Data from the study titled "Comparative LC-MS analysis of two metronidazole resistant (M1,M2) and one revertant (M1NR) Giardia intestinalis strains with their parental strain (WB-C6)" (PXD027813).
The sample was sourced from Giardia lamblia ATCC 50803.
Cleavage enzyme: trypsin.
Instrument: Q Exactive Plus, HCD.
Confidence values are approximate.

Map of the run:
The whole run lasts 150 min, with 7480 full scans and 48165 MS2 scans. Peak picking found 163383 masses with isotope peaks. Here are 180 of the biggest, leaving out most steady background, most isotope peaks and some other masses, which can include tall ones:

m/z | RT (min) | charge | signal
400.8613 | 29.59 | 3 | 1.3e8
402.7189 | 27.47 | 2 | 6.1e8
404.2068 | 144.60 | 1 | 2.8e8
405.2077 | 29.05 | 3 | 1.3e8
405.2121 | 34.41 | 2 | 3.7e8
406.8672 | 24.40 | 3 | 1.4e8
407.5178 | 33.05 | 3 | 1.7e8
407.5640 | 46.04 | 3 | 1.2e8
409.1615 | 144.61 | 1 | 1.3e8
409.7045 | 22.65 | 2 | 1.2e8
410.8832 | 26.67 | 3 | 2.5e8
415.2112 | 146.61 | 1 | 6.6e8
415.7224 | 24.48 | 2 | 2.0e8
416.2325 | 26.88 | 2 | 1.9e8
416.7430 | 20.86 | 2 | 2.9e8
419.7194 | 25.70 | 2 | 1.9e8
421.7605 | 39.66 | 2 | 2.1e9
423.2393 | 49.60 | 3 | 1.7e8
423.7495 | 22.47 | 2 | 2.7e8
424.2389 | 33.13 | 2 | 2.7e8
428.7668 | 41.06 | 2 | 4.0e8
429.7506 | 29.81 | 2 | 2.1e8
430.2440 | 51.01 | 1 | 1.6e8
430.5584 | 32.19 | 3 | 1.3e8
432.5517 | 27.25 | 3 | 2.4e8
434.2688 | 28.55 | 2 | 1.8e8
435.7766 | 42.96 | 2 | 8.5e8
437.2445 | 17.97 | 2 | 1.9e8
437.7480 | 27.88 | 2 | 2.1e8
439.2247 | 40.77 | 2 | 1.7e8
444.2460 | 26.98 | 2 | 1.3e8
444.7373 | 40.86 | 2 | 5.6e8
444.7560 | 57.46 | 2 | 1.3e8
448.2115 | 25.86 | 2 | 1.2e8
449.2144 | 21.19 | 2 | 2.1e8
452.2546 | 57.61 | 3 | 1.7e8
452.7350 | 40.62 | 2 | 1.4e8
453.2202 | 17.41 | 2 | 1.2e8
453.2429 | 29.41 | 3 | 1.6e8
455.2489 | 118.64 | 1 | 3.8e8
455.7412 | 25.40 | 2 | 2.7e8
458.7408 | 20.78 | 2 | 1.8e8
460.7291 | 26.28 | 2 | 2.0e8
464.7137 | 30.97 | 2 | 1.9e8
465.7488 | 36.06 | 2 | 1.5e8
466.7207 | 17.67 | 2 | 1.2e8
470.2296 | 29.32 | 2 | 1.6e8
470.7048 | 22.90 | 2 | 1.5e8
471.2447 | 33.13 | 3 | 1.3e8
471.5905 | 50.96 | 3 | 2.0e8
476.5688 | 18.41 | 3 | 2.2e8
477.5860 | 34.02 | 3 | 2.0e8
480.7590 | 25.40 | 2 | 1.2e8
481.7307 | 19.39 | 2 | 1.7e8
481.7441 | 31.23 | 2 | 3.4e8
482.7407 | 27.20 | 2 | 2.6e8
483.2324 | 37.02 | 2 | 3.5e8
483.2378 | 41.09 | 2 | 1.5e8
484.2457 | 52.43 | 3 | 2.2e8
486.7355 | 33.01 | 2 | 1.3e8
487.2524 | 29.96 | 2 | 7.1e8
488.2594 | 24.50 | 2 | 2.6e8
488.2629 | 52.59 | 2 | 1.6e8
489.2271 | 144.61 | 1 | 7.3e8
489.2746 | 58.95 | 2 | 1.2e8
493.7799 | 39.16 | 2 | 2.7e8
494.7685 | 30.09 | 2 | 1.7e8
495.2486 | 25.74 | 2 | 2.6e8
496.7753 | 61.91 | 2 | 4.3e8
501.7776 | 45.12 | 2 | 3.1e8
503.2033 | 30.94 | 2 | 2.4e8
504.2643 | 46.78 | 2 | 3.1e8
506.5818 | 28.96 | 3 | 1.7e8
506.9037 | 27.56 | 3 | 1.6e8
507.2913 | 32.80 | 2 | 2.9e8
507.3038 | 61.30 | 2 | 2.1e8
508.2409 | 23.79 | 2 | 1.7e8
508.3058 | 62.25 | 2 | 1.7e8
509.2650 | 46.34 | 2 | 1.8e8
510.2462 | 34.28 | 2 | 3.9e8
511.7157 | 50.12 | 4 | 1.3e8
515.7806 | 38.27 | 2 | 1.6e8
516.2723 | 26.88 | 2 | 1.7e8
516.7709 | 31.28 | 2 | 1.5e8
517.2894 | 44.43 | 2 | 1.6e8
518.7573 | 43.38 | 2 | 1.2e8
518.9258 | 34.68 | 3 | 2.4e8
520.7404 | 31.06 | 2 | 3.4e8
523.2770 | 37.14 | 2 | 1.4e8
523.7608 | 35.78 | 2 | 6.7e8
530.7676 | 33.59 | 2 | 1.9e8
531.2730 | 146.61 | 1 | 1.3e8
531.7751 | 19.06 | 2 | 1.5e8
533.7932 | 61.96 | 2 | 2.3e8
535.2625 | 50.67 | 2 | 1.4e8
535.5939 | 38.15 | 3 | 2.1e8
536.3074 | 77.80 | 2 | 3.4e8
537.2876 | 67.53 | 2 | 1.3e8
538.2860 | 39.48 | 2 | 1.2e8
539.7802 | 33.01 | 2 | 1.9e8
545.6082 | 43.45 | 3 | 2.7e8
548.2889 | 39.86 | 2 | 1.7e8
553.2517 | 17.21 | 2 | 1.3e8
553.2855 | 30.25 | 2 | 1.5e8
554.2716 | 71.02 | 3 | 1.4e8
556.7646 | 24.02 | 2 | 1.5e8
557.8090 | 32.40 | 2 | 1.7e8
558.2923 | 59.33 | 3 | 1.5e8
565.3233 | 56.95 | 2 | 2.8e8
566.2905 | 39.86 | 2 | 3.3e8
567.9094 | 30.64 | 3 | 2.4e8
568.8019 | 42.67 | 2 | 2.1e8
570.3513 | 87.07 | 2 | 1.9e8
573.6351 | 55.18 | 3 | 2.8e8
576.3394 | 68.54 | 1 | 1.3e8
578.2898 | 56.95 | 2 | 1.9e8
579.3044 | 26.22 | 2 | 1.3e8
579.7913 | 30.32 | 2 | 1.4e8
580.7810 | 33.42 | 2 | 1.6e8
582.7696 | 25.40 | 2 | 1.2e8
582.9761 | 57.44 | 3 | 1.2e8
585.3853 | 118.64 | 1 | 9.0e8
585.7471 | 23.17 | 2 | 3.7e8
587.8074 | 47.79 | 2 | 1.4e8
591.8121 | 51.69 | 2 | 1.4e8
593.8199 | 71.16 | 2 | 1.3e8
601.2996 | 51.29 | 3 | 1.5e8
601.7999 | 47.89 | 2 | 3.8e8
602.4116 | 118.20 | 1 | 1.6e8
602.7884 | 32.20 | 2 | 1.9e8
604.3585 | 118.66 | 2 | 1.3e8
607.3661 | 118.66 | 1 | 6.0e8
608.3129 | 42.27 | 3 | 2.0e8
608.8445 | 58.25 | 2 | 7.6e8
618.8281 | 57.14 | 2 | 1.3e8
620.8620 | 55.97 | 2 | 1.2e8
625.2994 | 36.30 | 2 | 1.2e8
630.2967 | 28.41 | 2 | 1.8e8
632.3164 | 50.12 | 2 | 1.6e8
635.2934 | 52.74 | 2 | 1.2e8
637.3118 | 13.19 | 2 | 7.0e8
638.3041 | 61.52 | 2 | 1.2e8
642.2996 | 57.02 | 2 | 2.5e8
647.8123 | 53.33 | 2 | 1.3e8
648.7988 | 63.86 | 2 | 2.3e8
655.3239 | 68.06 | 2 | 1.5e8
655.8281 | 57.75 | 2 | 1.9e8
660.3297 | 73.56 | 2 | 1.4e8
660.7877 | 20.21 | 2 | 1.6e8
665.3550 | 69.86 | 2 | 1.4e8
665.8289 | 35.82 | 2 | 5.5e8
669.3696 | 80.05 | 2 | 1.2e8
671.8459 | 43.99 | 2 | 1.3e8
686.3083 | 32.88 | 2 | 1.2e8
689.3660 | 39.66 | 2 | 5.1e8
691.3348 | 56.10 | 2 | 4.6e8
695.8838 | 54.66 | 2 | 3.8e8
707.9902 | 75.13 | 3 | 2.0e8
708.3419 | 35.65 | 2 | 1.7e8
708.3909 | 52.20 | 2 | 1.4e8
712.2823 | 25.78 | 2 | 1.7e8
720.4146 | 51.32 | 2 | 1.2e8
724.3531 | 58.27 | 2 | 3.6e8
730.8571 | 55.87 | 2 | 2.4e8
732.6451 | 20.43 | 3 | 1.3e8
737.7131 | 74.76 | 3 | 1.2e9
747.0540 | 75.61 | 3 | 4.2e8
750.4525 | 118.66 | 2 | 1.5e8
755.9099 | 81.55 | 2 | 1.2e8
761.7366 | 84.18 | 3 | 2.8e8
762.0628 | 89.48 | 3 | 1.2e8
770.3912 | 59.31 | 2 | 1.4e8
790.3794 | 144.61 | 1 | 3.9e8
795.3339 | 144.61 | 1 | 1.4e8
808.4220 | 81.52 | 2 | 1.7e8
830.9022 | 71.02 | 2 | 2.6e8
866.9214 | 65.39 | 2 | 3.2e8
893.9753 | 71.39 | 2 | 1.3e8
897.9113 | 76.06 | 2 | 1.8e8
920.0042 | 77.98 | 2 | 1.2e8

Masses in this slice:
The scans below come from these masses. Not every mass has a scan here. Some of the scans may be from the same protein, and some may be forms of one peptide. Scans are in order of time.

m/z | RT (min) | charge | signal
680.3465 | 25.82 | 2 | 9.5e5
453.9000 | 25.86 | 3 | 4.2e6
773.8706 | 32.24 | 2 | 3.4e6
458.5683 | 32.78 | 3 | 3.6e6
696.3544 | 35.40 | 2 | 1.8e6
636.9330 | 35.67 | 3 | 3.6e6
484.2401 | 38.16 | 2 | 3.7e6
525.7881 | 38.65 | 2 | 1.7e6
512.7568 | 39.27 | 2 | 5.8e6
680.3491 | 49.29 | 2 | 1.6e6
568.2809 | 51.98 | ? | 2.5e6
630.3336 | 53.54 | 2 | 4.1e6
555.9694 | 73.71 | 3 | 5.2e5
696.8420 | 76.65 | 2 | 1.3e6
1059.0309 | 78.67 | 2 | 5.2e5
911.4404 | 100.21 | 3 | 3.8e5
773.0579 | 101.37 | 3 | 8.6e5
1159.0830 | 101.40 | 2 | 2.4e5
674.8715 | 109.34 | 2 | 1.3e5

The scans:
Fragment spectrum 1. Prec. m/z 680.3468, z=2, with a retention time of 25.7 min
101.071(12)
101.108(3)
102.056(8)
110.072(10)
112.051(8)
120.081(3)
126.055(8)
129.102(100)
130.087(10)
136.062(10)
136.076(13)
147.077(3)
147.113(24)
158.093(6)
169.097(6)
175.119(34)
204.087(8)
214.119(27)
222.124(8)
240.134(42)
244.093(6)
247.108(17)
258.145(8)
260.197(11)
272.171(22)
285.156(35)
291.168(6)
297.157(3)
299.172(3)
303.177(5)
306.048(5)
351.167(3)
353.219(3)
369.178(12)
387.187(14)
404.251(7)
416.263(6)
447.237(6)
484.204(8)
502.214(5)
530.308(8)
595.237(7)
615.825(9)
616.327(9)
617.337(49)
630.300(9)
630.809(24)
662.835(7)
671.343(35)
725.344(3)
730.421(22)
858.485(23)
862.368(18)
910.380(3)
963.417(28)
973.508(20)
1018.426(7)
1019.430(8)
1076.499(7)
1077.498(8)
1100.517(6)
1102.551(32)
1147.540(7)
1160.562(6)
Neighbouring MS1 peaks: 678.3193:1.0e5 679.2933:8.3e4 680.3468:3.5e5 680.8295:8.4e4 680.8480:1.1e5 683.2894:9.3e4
Fragment annotation: y1 +R at 175.119, y2 +Q at 303.177, y3 +L at 416.263, y4 +N at 530.308, y5 +S at 617.337, y6 +I at 730.421, y7 +Q at 858.485, y8 +D at 973.508, y9 +E at 1102.551, y10++ +K at 615.825, b2 +EK at 258.145, b3 +E at 387.187, b4 +D at 502.214, y1-NH3 at 158.093, b2-H2O at 240.134, b3-H2O at 369.178, b4-H2O at 484.204, b6-H2O at 725.344, a1 at 102.056, prec-H2O++ at 671.343, Q immonium at 101.071, K immonium at 101.108, y10++ iso1 at 616.327
Interpretation: EKEDQISNLQR
Estimated probability: 0.99
Protein: Ankyrin repeat protein 1 (GL50803_0033660, A8BBW8)

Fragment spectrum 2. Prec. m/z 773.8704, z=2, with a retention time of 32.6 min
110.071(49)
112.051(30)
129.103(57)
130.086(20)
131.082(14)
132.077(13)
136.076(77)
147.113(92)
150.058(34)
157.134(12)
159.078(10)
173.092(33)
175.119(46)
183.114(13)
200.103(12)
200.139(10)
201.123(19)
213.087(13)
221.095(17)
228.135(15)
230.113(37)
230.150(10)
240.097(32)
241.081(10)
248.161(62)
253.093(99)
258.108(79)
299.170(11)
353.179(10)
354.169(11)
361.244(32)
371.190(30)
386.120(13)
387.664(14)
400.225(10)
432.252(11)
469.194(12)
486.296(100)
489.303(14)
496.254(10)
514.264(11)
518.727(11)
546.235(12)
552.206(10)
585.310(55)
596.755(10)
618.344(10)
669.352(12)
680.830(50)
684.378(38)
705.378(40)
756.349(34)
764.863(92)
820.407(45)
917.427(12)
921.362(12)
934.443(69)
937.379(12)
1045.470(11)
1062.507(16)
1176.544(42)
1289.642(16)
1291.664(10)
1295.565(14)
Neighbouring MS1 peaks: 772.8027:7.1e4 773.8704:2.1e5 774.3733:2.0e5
Fragment annotation: y1 +K at 147.113, y2 +T at 248.161, y3 +L at 361.244, y4 +Q at 489.303, y5 +E at 618.344, y6 +S at 705.378, y7 +D at 820.407, y8 +N at 934.443, y9 +Q at 1062.507, y10 +N at 1176.544, y11 +L at 1289.642, b2 +QE at 258.108, b3 +L at 371.190, y1-H2O at 129.103, y1-NH3 at 130.086, y2-H2O at 230.150, y8-NH3 at 917.427, y9-NH3 at 1045.470, b2-H2O at 240.097, b2-NH3 at 241.081, b3-H2O at 353.179, b3-NH3 at 354.169, a2 at 230.113, prec-H2O++ at 764.863, internal-LN-CO at 200.139, internal-LN at 228.135
Interpretation: QELNQNDSEQLTK
Estimated probability: 0.99
Protein: Ankyrin repeat protein 1 (GL50803_0033660, A8BBW8)

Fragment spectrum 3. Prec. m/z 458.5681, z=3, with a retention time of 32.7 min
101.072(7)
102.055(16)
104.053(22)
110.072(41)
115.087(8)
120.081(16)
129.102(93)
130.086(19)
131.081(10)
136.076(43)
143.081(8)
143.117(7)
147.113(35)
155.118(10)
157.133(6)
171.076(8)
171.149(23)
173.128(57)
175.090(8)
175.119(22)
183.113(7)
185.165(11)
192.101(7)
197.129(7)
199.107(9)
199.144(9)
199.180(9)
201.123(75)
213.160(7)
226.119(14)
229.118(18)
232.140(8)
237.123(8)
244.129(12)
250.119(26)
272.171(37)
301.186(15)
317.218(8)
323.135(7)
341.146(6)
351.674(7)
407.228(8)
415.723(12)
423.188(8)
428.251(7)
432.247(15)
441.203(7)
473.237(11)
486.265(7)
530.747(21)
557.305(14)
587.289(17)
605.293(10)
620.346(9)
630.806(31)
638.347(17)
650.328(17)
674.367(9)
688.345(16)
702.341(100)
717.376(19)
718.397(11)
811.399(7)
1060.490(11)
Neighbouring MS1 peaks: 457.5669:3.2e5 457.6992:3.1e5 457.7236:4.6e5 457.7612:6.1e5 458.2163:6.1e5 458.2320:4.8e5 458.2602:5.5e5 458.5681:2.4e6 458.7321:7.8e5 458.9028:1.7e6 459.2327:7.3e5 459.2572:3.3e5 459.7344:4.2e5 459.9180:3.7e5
Fragment annotation: y1 +R at 175.119, y5 at 605.293, y6 +P at 702.341, y6++ at 351.674, y7++ +K at 415.723, y8++ +D at 473.237, y9 +D at 1060.490, y9++ at 530.747, y10++ +I at 587.289, y11++ +S at 630.806, b2 +LS at 201.123, b2-H2O at 183.113, a2 at 173.128, E immonium at 102.055
Interpretation: LSIDDKPAETER
Estimated probability: 0.99
Protein: Ankyrin repeat protein 1 (GL50803_0033660, A8BBW8)

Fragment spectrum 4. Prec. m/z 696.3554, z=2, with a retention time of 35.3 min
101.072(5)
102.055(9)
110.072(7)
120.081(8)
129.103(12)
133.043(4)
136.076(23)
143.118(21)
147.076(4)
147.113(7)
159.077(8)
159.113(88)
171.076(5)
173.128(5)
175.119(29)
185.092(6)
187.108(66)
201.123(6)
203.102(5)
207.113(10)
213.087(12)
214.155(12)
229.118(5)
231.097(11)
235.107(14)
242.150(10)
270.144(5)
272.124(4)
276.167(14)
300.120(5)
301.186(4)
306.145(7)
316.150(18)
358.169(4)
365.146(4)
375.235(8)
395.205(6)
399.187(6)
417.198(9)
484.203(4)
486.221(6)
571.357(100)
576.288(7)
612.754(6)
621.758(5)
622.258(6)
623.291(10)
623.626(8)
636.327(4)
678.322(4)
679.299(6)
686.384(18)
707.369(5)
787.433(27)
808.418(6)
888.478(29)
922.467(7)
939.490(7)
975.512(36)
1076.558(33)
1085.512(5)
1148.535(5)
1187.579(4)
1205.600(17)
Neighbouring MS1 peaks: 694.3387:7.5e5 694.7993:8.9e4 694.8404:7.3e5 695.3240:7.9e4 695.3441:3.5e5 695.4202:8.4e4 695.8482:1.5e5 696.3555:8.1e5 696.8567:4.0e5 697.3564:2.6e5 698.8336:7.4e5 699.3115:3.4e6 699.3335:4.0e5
Fragment annotation: y1 +R at 175.119, y2 +T at 276.167, y3 +V at 375.235, y5 +PV at 571.357, y6 +D at 686.384, y7 +T at 787.433, y8 +T at 888.478, y9 +S at 975.512, y10 +T at 1076.558, y11 +E at 1205.600, b2 +SV at 187.108, b3 +E at 316.150, b4 +T at 417.198, b4-H2O at 399.187, b5-H2O at 486.221, a2 at 159.113, internal-VT-CO at 173.128, internal-DP-CO at 185.092, internal-VT at 201.123, internal-TT at 203.102, internal-DP at 213.087, internal-VE at 229.118, internal-ET at 231.097, E immonium at 102.055
Interpretation: SVETSTTDPVVTR
Estimated probability: 0.99
Protein: Ankyrin repeat protein 1 (GL50803_0033660, A8BBW8)

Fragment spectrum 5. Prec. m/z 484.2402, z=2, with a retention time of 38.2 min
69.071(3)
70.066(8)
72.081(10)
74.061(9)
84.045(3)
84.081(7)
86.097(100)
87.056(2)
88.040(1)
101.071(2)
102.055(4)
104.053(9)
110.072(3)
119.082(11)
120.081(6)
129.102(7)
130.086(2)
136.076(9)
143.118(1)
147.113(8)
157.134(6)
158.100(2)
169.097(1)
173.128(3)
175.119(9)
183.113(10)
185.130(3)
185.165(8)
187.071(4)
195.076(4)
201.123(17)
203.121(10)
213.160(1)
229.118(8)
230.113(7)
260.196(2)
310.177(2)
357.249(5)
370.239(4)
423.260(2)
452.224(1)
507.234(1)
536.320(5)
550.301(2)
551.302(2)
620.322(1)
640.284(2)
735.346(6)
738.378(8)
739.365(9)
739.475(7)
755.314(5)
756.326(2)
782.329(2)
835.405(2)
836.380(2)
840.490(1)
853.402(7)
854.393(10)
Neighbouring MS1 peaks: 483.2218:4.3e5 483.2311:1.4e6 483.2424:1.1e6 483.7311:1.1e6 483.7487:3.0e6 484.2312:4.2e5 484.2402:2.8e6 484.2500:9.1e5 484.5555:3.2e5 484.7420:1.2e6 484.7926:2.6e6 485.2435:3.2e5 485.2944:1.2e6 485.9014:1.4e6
Fragment annotation: y1 +K at 147.113, y2 +L at 260.196, y3 +Y at 423.260, y7 at 739.365, y8 +D at 854.393, b2 +LD at 229.118, y1-H2O at 129.102, y1-NH3 at 130.086, y8-H2O at 836.380, a2 at 201.123, K-NH3 immonium at 84.081, L/I immonium at 86.097, D immonium at 88.040, Y immonium at 136.076
Interpretation: LDGGSDYLK
Estimated probability: 0.75
Protein: Ankyrin repeat protein 1 (GL50803_0033660, A8BBW8), if the peptide is right

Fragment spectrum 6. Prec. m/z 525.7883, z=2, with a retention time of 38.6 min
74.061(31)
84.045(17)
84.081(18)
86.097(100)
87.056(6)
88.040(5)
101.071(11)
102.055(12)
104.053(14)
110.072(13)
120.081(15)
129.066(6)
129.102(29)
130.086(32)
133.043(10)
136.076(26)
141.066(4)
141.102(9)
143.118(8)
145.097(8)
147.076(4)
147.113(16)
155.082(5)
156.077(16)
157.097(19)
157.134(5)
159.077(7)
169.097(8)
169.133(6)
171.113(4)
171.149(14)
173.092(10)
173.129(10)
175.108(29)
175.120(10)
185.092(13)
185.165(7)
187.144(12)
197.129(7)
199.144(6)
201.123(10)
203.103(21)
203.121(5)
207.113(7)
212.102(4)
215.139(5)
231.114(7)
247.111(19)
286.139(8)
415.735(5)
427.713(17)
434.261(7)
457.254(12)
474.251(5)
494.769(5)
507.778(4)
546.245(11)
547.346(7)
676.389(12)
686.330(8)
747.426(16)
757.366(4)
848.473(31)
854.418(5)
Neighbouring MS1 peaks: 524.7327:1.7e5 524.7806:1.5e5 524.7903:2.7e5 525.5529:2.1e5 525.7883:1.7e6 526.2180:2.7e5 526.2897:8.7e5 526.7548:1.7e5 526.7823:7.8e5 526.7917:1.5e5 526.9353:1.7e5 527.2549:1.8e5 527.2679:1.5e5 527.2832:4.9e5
Fragment annotation: y1 +K at 147.113, y4 +SSL at 434.261, y5 +L at 547.346, y6 +E at 676.389, y7 +A at 747.426, y8 +T at 848.473, b2 +TT at 203.103, y1-H2O at 129.102, y1-NH3 at 130.086, y8-H2O++ at 415.735, b2-H2O at 185.092, b3-H2O at 286.139, b7-H2O at 686.330, a1 at 74.061, a2 at 175.108, internal-TA-CO at 145.097, internal-TA-H2O at 155.082, internal-TA at 173.092, internal-LS-CO at 173.129, internal-LS at 201.123, E-H2O immonium at 84.045, K-NH3 immonium at 84.081, L/I immonium at 86.097, E immonium at 102.055
Interpretation: TTTAELSSLK
Estimated probability: 0.99
Protein: Ankyrin repeat protein 1 (GL50803_0033660, A8BBW8)

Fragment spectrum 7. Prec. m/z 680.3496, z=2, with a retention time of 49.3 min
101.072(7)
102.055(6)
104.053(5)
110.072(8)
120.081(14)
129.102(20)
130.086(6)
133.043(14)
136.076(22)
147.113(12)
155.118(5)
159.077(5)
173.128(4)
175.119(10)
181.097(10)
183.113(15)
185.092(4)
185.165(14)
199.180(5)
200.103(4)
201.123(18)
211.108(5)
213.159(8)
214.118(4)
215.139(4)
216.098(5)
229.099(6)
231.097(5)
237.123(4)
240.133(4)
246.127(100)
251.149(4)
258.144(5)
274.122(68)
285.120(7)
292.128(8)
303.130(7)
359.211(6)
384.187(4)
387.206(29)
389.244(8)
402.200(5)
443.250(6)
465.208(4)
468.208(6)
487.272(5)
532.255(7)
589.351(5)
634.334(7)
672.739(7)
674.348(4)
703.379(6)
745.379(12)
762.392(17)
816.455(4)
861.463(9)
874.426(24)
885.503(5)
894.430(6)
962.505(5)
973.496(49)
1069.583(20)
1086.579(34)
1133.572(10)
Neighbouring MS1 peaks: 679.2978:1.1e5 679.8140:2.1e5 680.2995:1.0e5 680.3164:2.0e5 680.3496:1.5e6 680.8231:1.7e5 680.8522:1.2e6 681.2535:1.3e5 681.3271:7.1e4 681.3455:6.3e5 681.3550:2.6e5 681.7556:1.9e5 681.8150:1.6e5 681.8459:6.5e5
Fragment annotation: y1 +K at 147.113, y3 +LE at 389.244, y6 +NNQ at 745.379, y7 +E at 874.426, y8 +V at 973.496, y9 +I at 1086.579, b2 +C[Carbamidomethyl]L at 274.122, b3 +I at 387.206, y1-H2O at 129.102, y1-NH3 at 130.086, y2-H2O at 258.144, a1 at 133.043, a2 at 246.127, a3 at 359.211, internal-IV-CO at 185.165, internal-IV at 213.159, Q immonium at 101.072, E immonium at 102.055
Interpretation: C[Carbamidomethyl]LIVENNQLEK
Estimated probability: 0.99
Protein: Ankyrin repeat protein 1 (GL50803_0033660, A8BBW8)
Probably mixed in: EVGNTVQNMTLR, 2+, precursor 681.35. Ions: y1 at 175.119, y5 at 634.334, y6 at 762.392, y7 at 861.463, y8 at 962.505, y10 at 1133.572

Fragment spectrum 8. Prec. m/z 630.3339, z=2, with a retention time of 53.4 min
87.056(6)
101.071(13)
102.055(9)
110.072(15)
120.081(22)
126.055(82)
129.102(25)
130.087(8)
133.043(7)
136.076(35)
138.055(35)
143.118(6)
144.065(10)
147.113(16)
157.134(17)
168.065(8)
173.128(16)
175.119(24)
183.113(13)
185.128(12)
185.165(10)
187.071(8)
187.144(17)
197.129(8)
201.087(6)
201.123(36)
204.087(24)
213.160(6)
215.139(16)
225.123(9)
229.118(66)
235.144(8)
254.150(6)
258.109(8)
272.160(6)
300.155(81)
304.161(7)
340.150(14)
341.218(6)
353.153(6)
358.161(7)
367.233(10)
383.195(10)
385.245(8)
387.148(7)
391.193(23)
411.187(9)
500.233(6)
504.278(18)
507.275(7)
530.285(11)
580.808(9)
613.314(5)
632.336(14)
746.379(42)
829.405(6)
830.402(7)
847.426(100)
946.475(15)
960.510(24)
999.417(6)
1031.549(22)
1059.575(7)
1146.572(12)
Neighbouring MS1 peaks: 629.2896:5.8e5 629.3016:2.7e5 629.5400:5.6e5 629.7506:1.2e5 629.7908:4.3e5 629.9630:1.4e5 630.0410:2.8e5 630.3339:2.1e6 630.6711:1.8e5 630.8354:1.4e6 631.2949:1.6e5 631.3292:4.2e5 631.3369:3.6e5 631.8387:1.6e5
Fragment annotation: y1 +R at 175.119, y2 +E at 304.161, y3 +S at 391.193, y4 +L at 504.278, y5 +Q at 632.336, y6 +N at 746.379, y7 +T at 847.426, y8 +L at 960.510, y9 +A at 1031.549, y10 +D at 1146.572, b2 +LD at 229.118, b3 +A at 300.155, y7-NH3 at 830.402, y9-H2O++ at 507.275, a2 at 201.123, a3 at 272.160, internal-AL-CO at 157.134, internal-AL at 185.128, internal-DA at 187.071, internal-LT-CO at 187.144, internal-LT-H2O at 197.129, internal-LT at 215.139, N immonium at 87.056, Q immonium at 101.071, E immonium at 102.055
Interpretation: LDALTNQLSER
Estimated probability: 0.99
Protein: Ankyrin repeat protein 1 (GL50803_0033660, A8BBW8)

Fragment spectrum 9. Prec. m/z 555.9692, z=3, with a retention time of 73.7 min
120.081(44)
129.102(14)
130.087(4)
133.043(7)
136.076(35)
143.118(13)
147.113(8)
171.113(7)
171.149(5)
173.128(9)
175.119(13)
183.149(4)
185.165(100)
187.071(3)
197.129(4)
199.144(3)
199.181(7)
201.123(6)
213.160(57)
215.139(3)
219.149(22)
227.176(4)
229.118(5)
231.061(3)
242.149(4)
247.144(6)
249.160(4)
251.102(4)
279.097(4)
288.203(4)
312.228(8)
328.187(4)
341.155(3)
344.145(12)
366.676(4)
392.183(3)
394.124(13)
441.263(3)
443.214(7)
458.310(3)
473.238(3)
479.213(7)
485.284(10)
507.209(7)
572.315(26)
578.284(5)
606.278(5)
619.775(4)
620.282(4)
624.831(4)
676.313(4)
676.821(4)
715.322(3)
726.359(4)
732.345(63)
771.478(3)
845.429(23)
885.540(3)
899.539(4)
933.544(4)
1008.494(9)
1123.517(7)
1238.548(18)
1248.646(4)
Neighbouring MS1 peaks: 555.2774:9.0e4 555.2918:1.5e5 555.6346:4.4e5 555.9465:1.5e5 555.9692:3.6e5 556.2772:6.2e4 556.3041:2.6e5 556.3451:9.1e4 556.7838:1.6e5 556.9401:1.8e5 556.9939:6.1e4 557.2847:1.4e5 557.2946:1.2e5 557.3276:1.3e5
Fragment annotation: y1 +K at 147.113, y8 at 933.544, y11 +ADE at 1248.646, y11++ at 624.831, b2 +FV at 247.144, y1-H2O at 129.102, y1-NH3 at 130.087, a2 at 219.149, internal-GIA at 242.149, internal-IDV at 328.187, internal-PFID at 473.238, F immonium at 120.081
Interpretation: FVGIADESPFIDVKK at M+1
Estimated probability: 0.35
Protein: Ankyrin repeat protein 1 (GL50803_0033660, A8BBW8), if the peptide is right

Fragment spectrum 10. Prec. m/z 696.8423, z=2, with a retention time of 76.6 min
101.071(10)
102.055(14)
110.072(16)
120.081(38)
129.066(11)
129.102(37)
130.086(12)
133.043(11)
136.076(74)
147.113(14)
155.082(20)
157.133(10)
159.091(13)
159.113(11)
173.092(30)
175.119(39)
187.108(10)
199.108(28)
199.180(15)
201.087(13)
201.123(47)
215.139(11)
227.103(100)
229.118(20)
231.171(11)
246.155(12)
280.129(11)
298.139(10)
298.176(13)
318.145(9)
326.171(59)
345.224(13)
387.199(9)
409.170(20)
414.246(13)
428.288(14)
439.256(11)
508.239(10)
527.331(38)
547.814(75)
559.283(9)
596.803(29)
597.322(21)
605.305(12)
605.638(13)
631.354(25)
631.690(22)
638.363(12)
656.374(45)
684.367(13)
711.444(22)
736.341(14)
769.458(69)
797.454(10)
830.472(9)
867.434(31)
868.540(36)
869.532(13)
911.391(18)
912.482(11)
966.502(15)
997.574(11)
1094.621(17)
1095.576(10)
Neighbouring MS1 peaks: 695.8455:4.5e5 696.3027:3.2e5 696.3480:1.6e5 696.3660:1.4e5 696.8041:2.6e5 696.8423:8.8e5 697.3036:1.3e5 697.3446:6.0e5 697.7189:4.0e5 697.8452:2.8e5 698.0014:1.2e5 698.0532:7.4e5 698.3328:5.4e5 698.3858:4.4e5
Fragment annotation: y1 +R at 175.119, y2 +A at 246.155, y3 +V at 345.224, y7 at 867.434, y8 +V at 966.502, y10++ +PE at 596.803, b2 +EA at 201.087, b3 +P at 298.139, y4-H3PO4 at 414.246, y5-H3PO4 at 527.331, y6-H3PO4 at 656.374, y6-H2O at 736.341, y7-H3PO4 at 769.458, y9-H3PO4 at 997.574, y10-H3PO4 at 1094.621, y10-H3PO4++ at 547.814, b3-H2O at 280.129, b4-H2O at 409.170, b5-H2O at 508.239, a1 at 102.055, a2 at 173.092, internal-PEV at 326.171, internal-PEVL at 439.256
Interpretation: EAPEVLELS[Phospho]VAR
Estimated probability: 0.99
Protein: Ankyrin repeat protein 1 (GL50803_0033660, A8BBW8)

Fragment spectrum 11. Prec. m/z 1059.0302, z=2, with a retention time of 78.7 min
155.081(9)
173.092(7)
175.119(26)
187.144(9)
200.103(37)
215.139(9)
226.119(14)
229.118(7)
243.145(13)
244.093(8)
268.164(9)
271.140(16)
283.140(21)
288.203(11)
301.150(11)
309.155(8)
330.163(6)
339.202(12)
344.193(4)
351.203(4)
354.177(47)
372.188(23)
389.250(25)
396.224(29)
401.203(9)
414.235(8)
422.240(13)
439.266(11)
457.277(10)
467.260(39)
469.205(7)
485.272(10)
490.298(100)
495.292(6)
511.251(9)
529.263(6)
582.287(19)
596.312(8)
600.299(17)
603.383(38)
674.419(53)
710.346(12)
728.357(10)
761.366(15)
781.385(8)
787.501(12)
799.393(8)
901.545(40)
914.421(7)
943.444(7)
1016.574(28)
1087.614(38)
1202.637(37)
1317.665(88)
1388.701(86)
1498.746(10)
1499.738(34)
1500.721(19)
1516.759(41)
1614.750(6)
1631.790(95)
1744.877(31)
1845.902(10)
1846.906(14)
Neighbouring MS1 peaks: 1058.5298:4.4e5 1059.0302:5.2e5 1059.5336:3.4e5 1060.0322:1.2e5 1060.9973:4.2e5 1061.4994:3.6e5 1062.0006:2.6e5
Fragment annotation: y1 +R at 175.119, y2 +L at 288.203, y3 +T at 389.250, y4 +T at 490.298, y5 +I at 603.383, y6 +A at 674.419, y7 +L at 787.501, y8 +N at 901.545, y9 +D at 1016.574, y10 +A at 1087.614, y11 +D at 1202.637, y12 +D at 1317.665, y13 +A at 1388.701, y14 +Q at 1516.759, y15 +D at 1631.790, y16 +L at 1744.877, y17 +T at 1845.902, b3 +AGA at 200.103, b4 +A at 271.140, b5 +T at 372.188, b6 +L at 485.272, b7 +D at 600.299, b8 +Q at 728.357, b9 +A at 799.393, b10 +D at 914.421, y14-H2O at 1498.746, y14-NH3 at 1499.738, y15-NH3 at 1614.750, b5-H2O at 354.177, b6-H2O at 467.260, b7-H2O at 582.287, b8-H2O at 710.346, b9-H2O at 781.385, a4 at 243.145, a5 at 344.193, a6 at 457.277, internal-AT-H2O at 155.081, internal-AT at 173.092, internal-TL-CO at 187.144, internal-TL at 215.139, internal-LD at 229.118, internal-DQ at 244.093, internal-GAAT at 301.150, internal-TLD at 330.163, internal-ATLD at 401.203, y17 iso1 at 1846.906
Interpretation: AGAATLDQADDADNLAITTLR at M+1
Estimated probability: 0.99
Protein: Ankyrin repeat protein 1 (GL50803_0033660, A8BBW8)

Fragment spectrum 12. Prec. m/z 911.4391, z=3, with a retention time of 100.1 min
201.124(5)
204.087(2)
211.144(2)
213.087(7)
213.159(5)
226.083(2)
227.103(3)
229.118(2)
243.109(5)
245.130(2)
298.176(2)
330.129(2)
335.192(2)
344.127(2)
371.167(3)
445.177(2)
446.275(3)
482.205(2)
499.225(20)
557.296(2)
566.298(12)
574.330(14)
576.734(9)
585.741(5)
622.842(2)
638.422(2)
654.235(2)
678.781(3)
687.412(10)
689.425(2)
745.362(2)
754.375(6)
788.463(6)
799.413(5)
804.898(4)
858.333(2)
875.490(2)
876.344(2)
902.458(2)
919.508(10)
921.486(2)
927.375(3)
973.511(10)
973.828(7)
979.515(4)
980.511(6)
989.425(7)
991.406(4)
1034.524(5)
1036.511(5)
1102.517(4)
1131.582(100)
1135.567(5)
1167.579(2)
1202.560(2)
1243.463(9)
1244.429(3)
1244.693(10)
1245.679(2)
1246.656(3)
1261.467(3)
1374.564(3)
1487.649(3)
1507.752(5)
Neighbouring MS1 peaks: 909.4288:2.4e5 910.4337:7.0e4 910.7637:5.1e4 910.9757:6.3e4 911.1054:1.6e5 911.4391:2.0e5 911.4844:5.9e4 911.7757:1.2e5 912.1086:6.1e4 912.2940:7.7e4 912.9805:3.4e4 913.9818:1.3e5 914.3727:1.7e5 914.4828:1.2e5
Fragment annotation: y4 at 446.275, y6 +GA at 574.330, y7 +I at 687.412, y8 +T at 788.463, y9 +M at 919.508, y10 +D at 1034.524, y11 +P at 1131.582, y11++ at 566.298, y12++ +I at 622.842, b2 +NQ at 243.109, b3 +Q at 371.167, b4 +Q at 499.225, b8 at 927.375, b11 +SC[Carbamidomethyl]S at 1261.467, b12 +L at 1374.564, b13 +L at 1487.649, y6-NH3 at 557.296, b2-NH3 at 226.083, b4-NH3 at 482.205, b11-H2O at 1243.463, b11-NH3 at 1244.429, internal-SL at 201.124, internal-IP at 211.144, internal-PD at 213.087, internal-PDM at 344.127, internal-PDMT at 445.177
Interpretation: NQQQPDSESC[Carbamidomethyl]SLLIPDMTIGAIASR at M+1
Estimated probability: 0.99
Protein: Ankyrin repeat protein 1 (GL50803_0033660, A8BBW8)

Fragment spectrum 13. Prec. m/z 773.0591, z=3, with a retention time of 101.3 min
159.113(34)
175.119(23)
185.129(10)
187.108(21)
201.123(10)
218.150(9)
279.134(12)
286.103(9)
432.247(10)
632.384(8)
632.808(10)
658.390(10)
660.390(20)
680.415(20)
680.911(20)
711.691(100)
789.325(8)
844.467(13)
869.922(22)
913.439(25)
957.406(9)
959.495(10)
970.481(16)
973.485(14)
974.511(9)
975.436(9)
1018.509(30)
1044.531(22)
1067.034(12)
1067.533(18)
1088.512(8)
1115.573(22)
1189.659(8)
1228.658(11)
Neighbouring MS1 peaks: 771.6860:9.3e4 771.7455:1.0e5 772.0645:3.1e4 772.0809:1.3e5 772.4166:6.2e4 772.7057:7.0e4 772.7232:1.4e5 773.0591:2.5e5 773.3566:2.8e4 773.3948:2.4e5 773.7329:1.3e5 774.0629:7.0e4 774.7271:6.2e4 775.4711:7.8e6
Fragment annotation: y2 +AK at 218.150, y3++ +V at 159.113, y4 +D at 432.247, y9 at 973.485, y10 +A at 1044.531, y11 +A at 1115.573, y12 +L at 1228.658, b2 +SV at 187.108, b10 at 975.436, b11 +I at 1088.512, y2-NH3 at 201.123
Interpretation: SVSDEGDTALILAAENNALDVAK at M+1
Estimated probability: 0.90
Protein: Ankyrin repeat protein 1 (GL50803_0033660, A8BBW8)

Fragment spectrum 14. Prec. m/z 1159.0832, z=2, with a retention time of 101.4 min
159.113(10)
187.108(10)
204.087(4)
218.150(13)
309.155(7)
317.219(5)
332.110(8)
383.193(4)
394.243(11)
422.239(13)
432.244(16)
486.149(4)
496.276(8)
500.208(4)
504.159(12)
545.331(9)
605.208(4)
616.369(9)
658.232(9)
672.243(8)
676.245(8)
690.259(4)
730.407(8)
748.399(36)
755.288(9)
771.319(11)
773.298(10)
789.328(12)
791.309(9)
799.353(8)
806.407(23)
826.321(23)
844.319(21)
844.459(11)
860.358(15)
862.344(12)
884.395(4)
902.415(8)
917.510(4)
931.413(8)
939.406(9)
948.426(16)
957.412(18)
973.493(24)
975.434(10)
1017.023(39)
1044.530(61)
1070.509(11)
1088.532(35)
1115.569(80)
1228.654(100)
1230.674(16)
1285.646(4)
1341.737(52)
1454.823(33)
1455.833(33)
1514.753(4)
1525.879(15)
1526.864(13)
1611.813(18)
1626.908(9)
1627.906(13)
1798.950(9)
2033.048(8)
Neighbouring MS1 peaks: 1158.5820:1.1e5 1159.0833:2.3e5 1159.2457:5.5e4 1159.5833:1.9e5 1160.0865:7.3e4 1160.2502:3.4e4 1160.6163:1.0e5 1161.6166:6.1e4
Fragment annotation: y2 +AK at 218.150, y3 +V at 317.219, y4 +D at 432.244, y5 +L at 545.331, y6 +A at 616.369, y7 +N at 730.407, y8 +N at 844.459, y9 +E at 973.493, y10 +A at 1044.530, y11 +A at 1115.569, y12 +L at 1228.654, y13 +I at 1341.737, y14 +L at 1454.823, y15 +A at 1525.879, y16 +T at 1626.908, y18 +GD at 1798.950, b2 +SV at 187.108, b7 at 690.259, b8 +T at 791.309, b9 +A at 862.344, b10 +L at 975.434, b5-H2O at 500.208, b7-H2O at 672.243, b8-H2O at 773.298, b10-H2O at 957.412, b11-H2O at 1070.509, a2 at 159.113, internal-SDE at 332.110, y14 iso1 at 1455.833, y16 iso1 at 1627.906
Interpretation: SVSDEGDTALILAAENNALDVAK at M+1
Estimated probability: 0.99
Protein: Ankyrin repeat protein 1 (GL50803_0033660, A8BBW8)

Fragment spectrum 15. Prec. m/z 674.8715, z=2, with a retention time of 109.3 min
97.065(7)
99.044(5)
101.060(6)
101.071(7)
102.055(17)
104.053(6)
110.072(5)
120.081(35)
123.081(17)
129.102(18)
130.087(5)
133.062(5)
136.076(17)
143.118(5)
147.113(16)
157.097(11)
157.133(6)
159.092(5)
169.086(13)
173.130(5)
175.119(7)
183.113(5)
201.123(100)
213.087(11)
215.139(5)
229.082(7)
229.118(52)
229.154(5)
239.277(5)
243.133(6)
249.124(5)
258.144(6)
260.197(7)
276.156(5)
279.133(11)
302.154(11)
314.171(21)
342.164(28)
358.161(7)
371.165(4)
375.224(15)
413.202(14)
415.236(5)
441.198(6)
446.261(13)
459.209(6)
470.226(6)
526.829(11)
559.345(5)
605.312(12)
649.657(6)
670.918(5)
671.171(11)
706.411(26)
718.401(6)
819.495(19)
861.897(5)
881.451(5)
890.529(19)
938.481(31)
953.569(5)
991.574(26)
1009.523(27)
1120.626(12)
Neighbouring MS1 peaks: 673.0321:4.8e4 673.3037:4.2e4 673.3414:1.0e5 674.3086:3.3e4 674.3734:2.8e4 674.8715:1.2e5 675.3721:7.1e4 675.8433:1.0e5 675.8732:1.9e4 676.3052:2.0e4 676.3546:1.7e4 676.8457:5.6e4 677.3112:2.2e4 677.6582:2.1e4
Fragment annotation: y1 +K at 147.113, y2 +E at 276.156, y3 +V at 375.224, y4 +A at 446.261, y5 +L at 559.345, y6 +F at 706.411, y7 +L at 819.495, y8 +A at 890.529, y9 +T at 991.574, y10 +E at 1120.626, b2 +DL at 229.118, b3 +E at 358.161, b4 +T at 459.209, y1-H2O at 129.102, y1-NH3 at 130.087, y2-H2O at 258.144, b4-H2O at 441.198, a2 at 201.123, internal-LE-CO at 215.139, internal-LE at 243.133, E immonium at 102.055, F immonium at 120.081
Interpretation: DLETALFLAVEK
Estimated probability: 0.99
Protein: Ankyrin repeat protein 1 (GL50803_0033660, A8BBW8)

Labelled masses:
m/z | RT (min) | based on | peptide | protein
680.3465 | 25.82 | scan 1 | EKEDQISNLQR | Ankyrin repeat protein 1 (A8BBW8)
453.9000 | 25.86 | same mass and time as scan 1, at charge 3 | EKEDQISNLQR | Ankyrin repeat protein 1 (A8BBW8)
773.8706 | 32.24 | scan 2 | QELNQNDSEQLTK | Ankyrin repeat protein 1 (A8BBW8)
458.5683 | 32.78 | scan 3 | LSIDDKPAETER | Ankyrin repeat protein 1 (A8BBW8)
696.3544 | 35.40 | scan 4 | SVETSTTDPVVTR | Ankyrin repeat protein 1 (A8BBW8)
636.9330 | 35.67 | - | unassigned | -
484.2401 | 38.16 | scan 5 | LDGGSDYLK (uncertain) | Ankyrin repeat protein 1 (A8BBW8), if the peptide is right
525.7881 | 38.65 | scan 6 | TTTAELSSLK | Ankyrin repeat protein 1 (A8BBW8)
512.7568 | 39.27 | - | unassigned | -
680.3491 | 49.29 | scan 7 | C[Carbamidomethyl]LIVENNQLEK | Ankyrin repeat protein 1 (A8BBW8)
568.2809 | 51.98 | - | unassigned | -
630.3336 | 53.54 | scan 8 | LDALTNQLSER | Ankyrin repeat protein 1 (A8BBW8)
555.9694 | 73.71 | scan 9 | FVGIADESPFIDVKK at M+1 (only a guess) | Ankyrin repeat protein 1 (A8BBW8), if the peptide is right
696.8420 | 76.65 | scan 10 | EAPEVLELS[Phospho]VAR | Ankyrin repeat protein 1 (A8BBW8)
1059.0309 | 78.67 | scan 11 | AGAATLDQADDADNLAITTLR at M+1 | Ankyrin repeat protein 1 (A8BBW8)
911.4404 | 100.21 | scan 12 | NQQQPDSESC[Carbamidomethyl]SLLIPDMTIGAIASR at M+1 | Ankyrin repeat protein 1 (A8BBW8)
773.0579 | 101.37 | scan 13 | SVSDEGDTALILAAENNALDVAK at M+1 | Ankyrin repeat protein 1 (A8BBW8)
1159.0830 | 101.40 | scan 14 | SVSDEGDTALILAAENNALDVAK at M+1 | Ankyrin repeat protein 1 (A8BBW8)
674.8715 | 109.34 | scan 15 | DLETALFLAVEK | Ankyrin repeat protein 1 (A8BBW8)

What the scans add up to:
- Scans 1, 2, 3, 4, 6, 7, 8, 10, 11, 12, 13, 14 and 15: 12 peptides of Ankyrin repeat protein 1 (GL50803_0033660, A8BBW8). These scans cover residues 28-50, 155-166, 240-260, 456-467, 509-546, 616-626, 633-645, 649-659, 763-773, 859-868 and 898-909 of its 934 residues. Scans 5 and 9 may belong here too.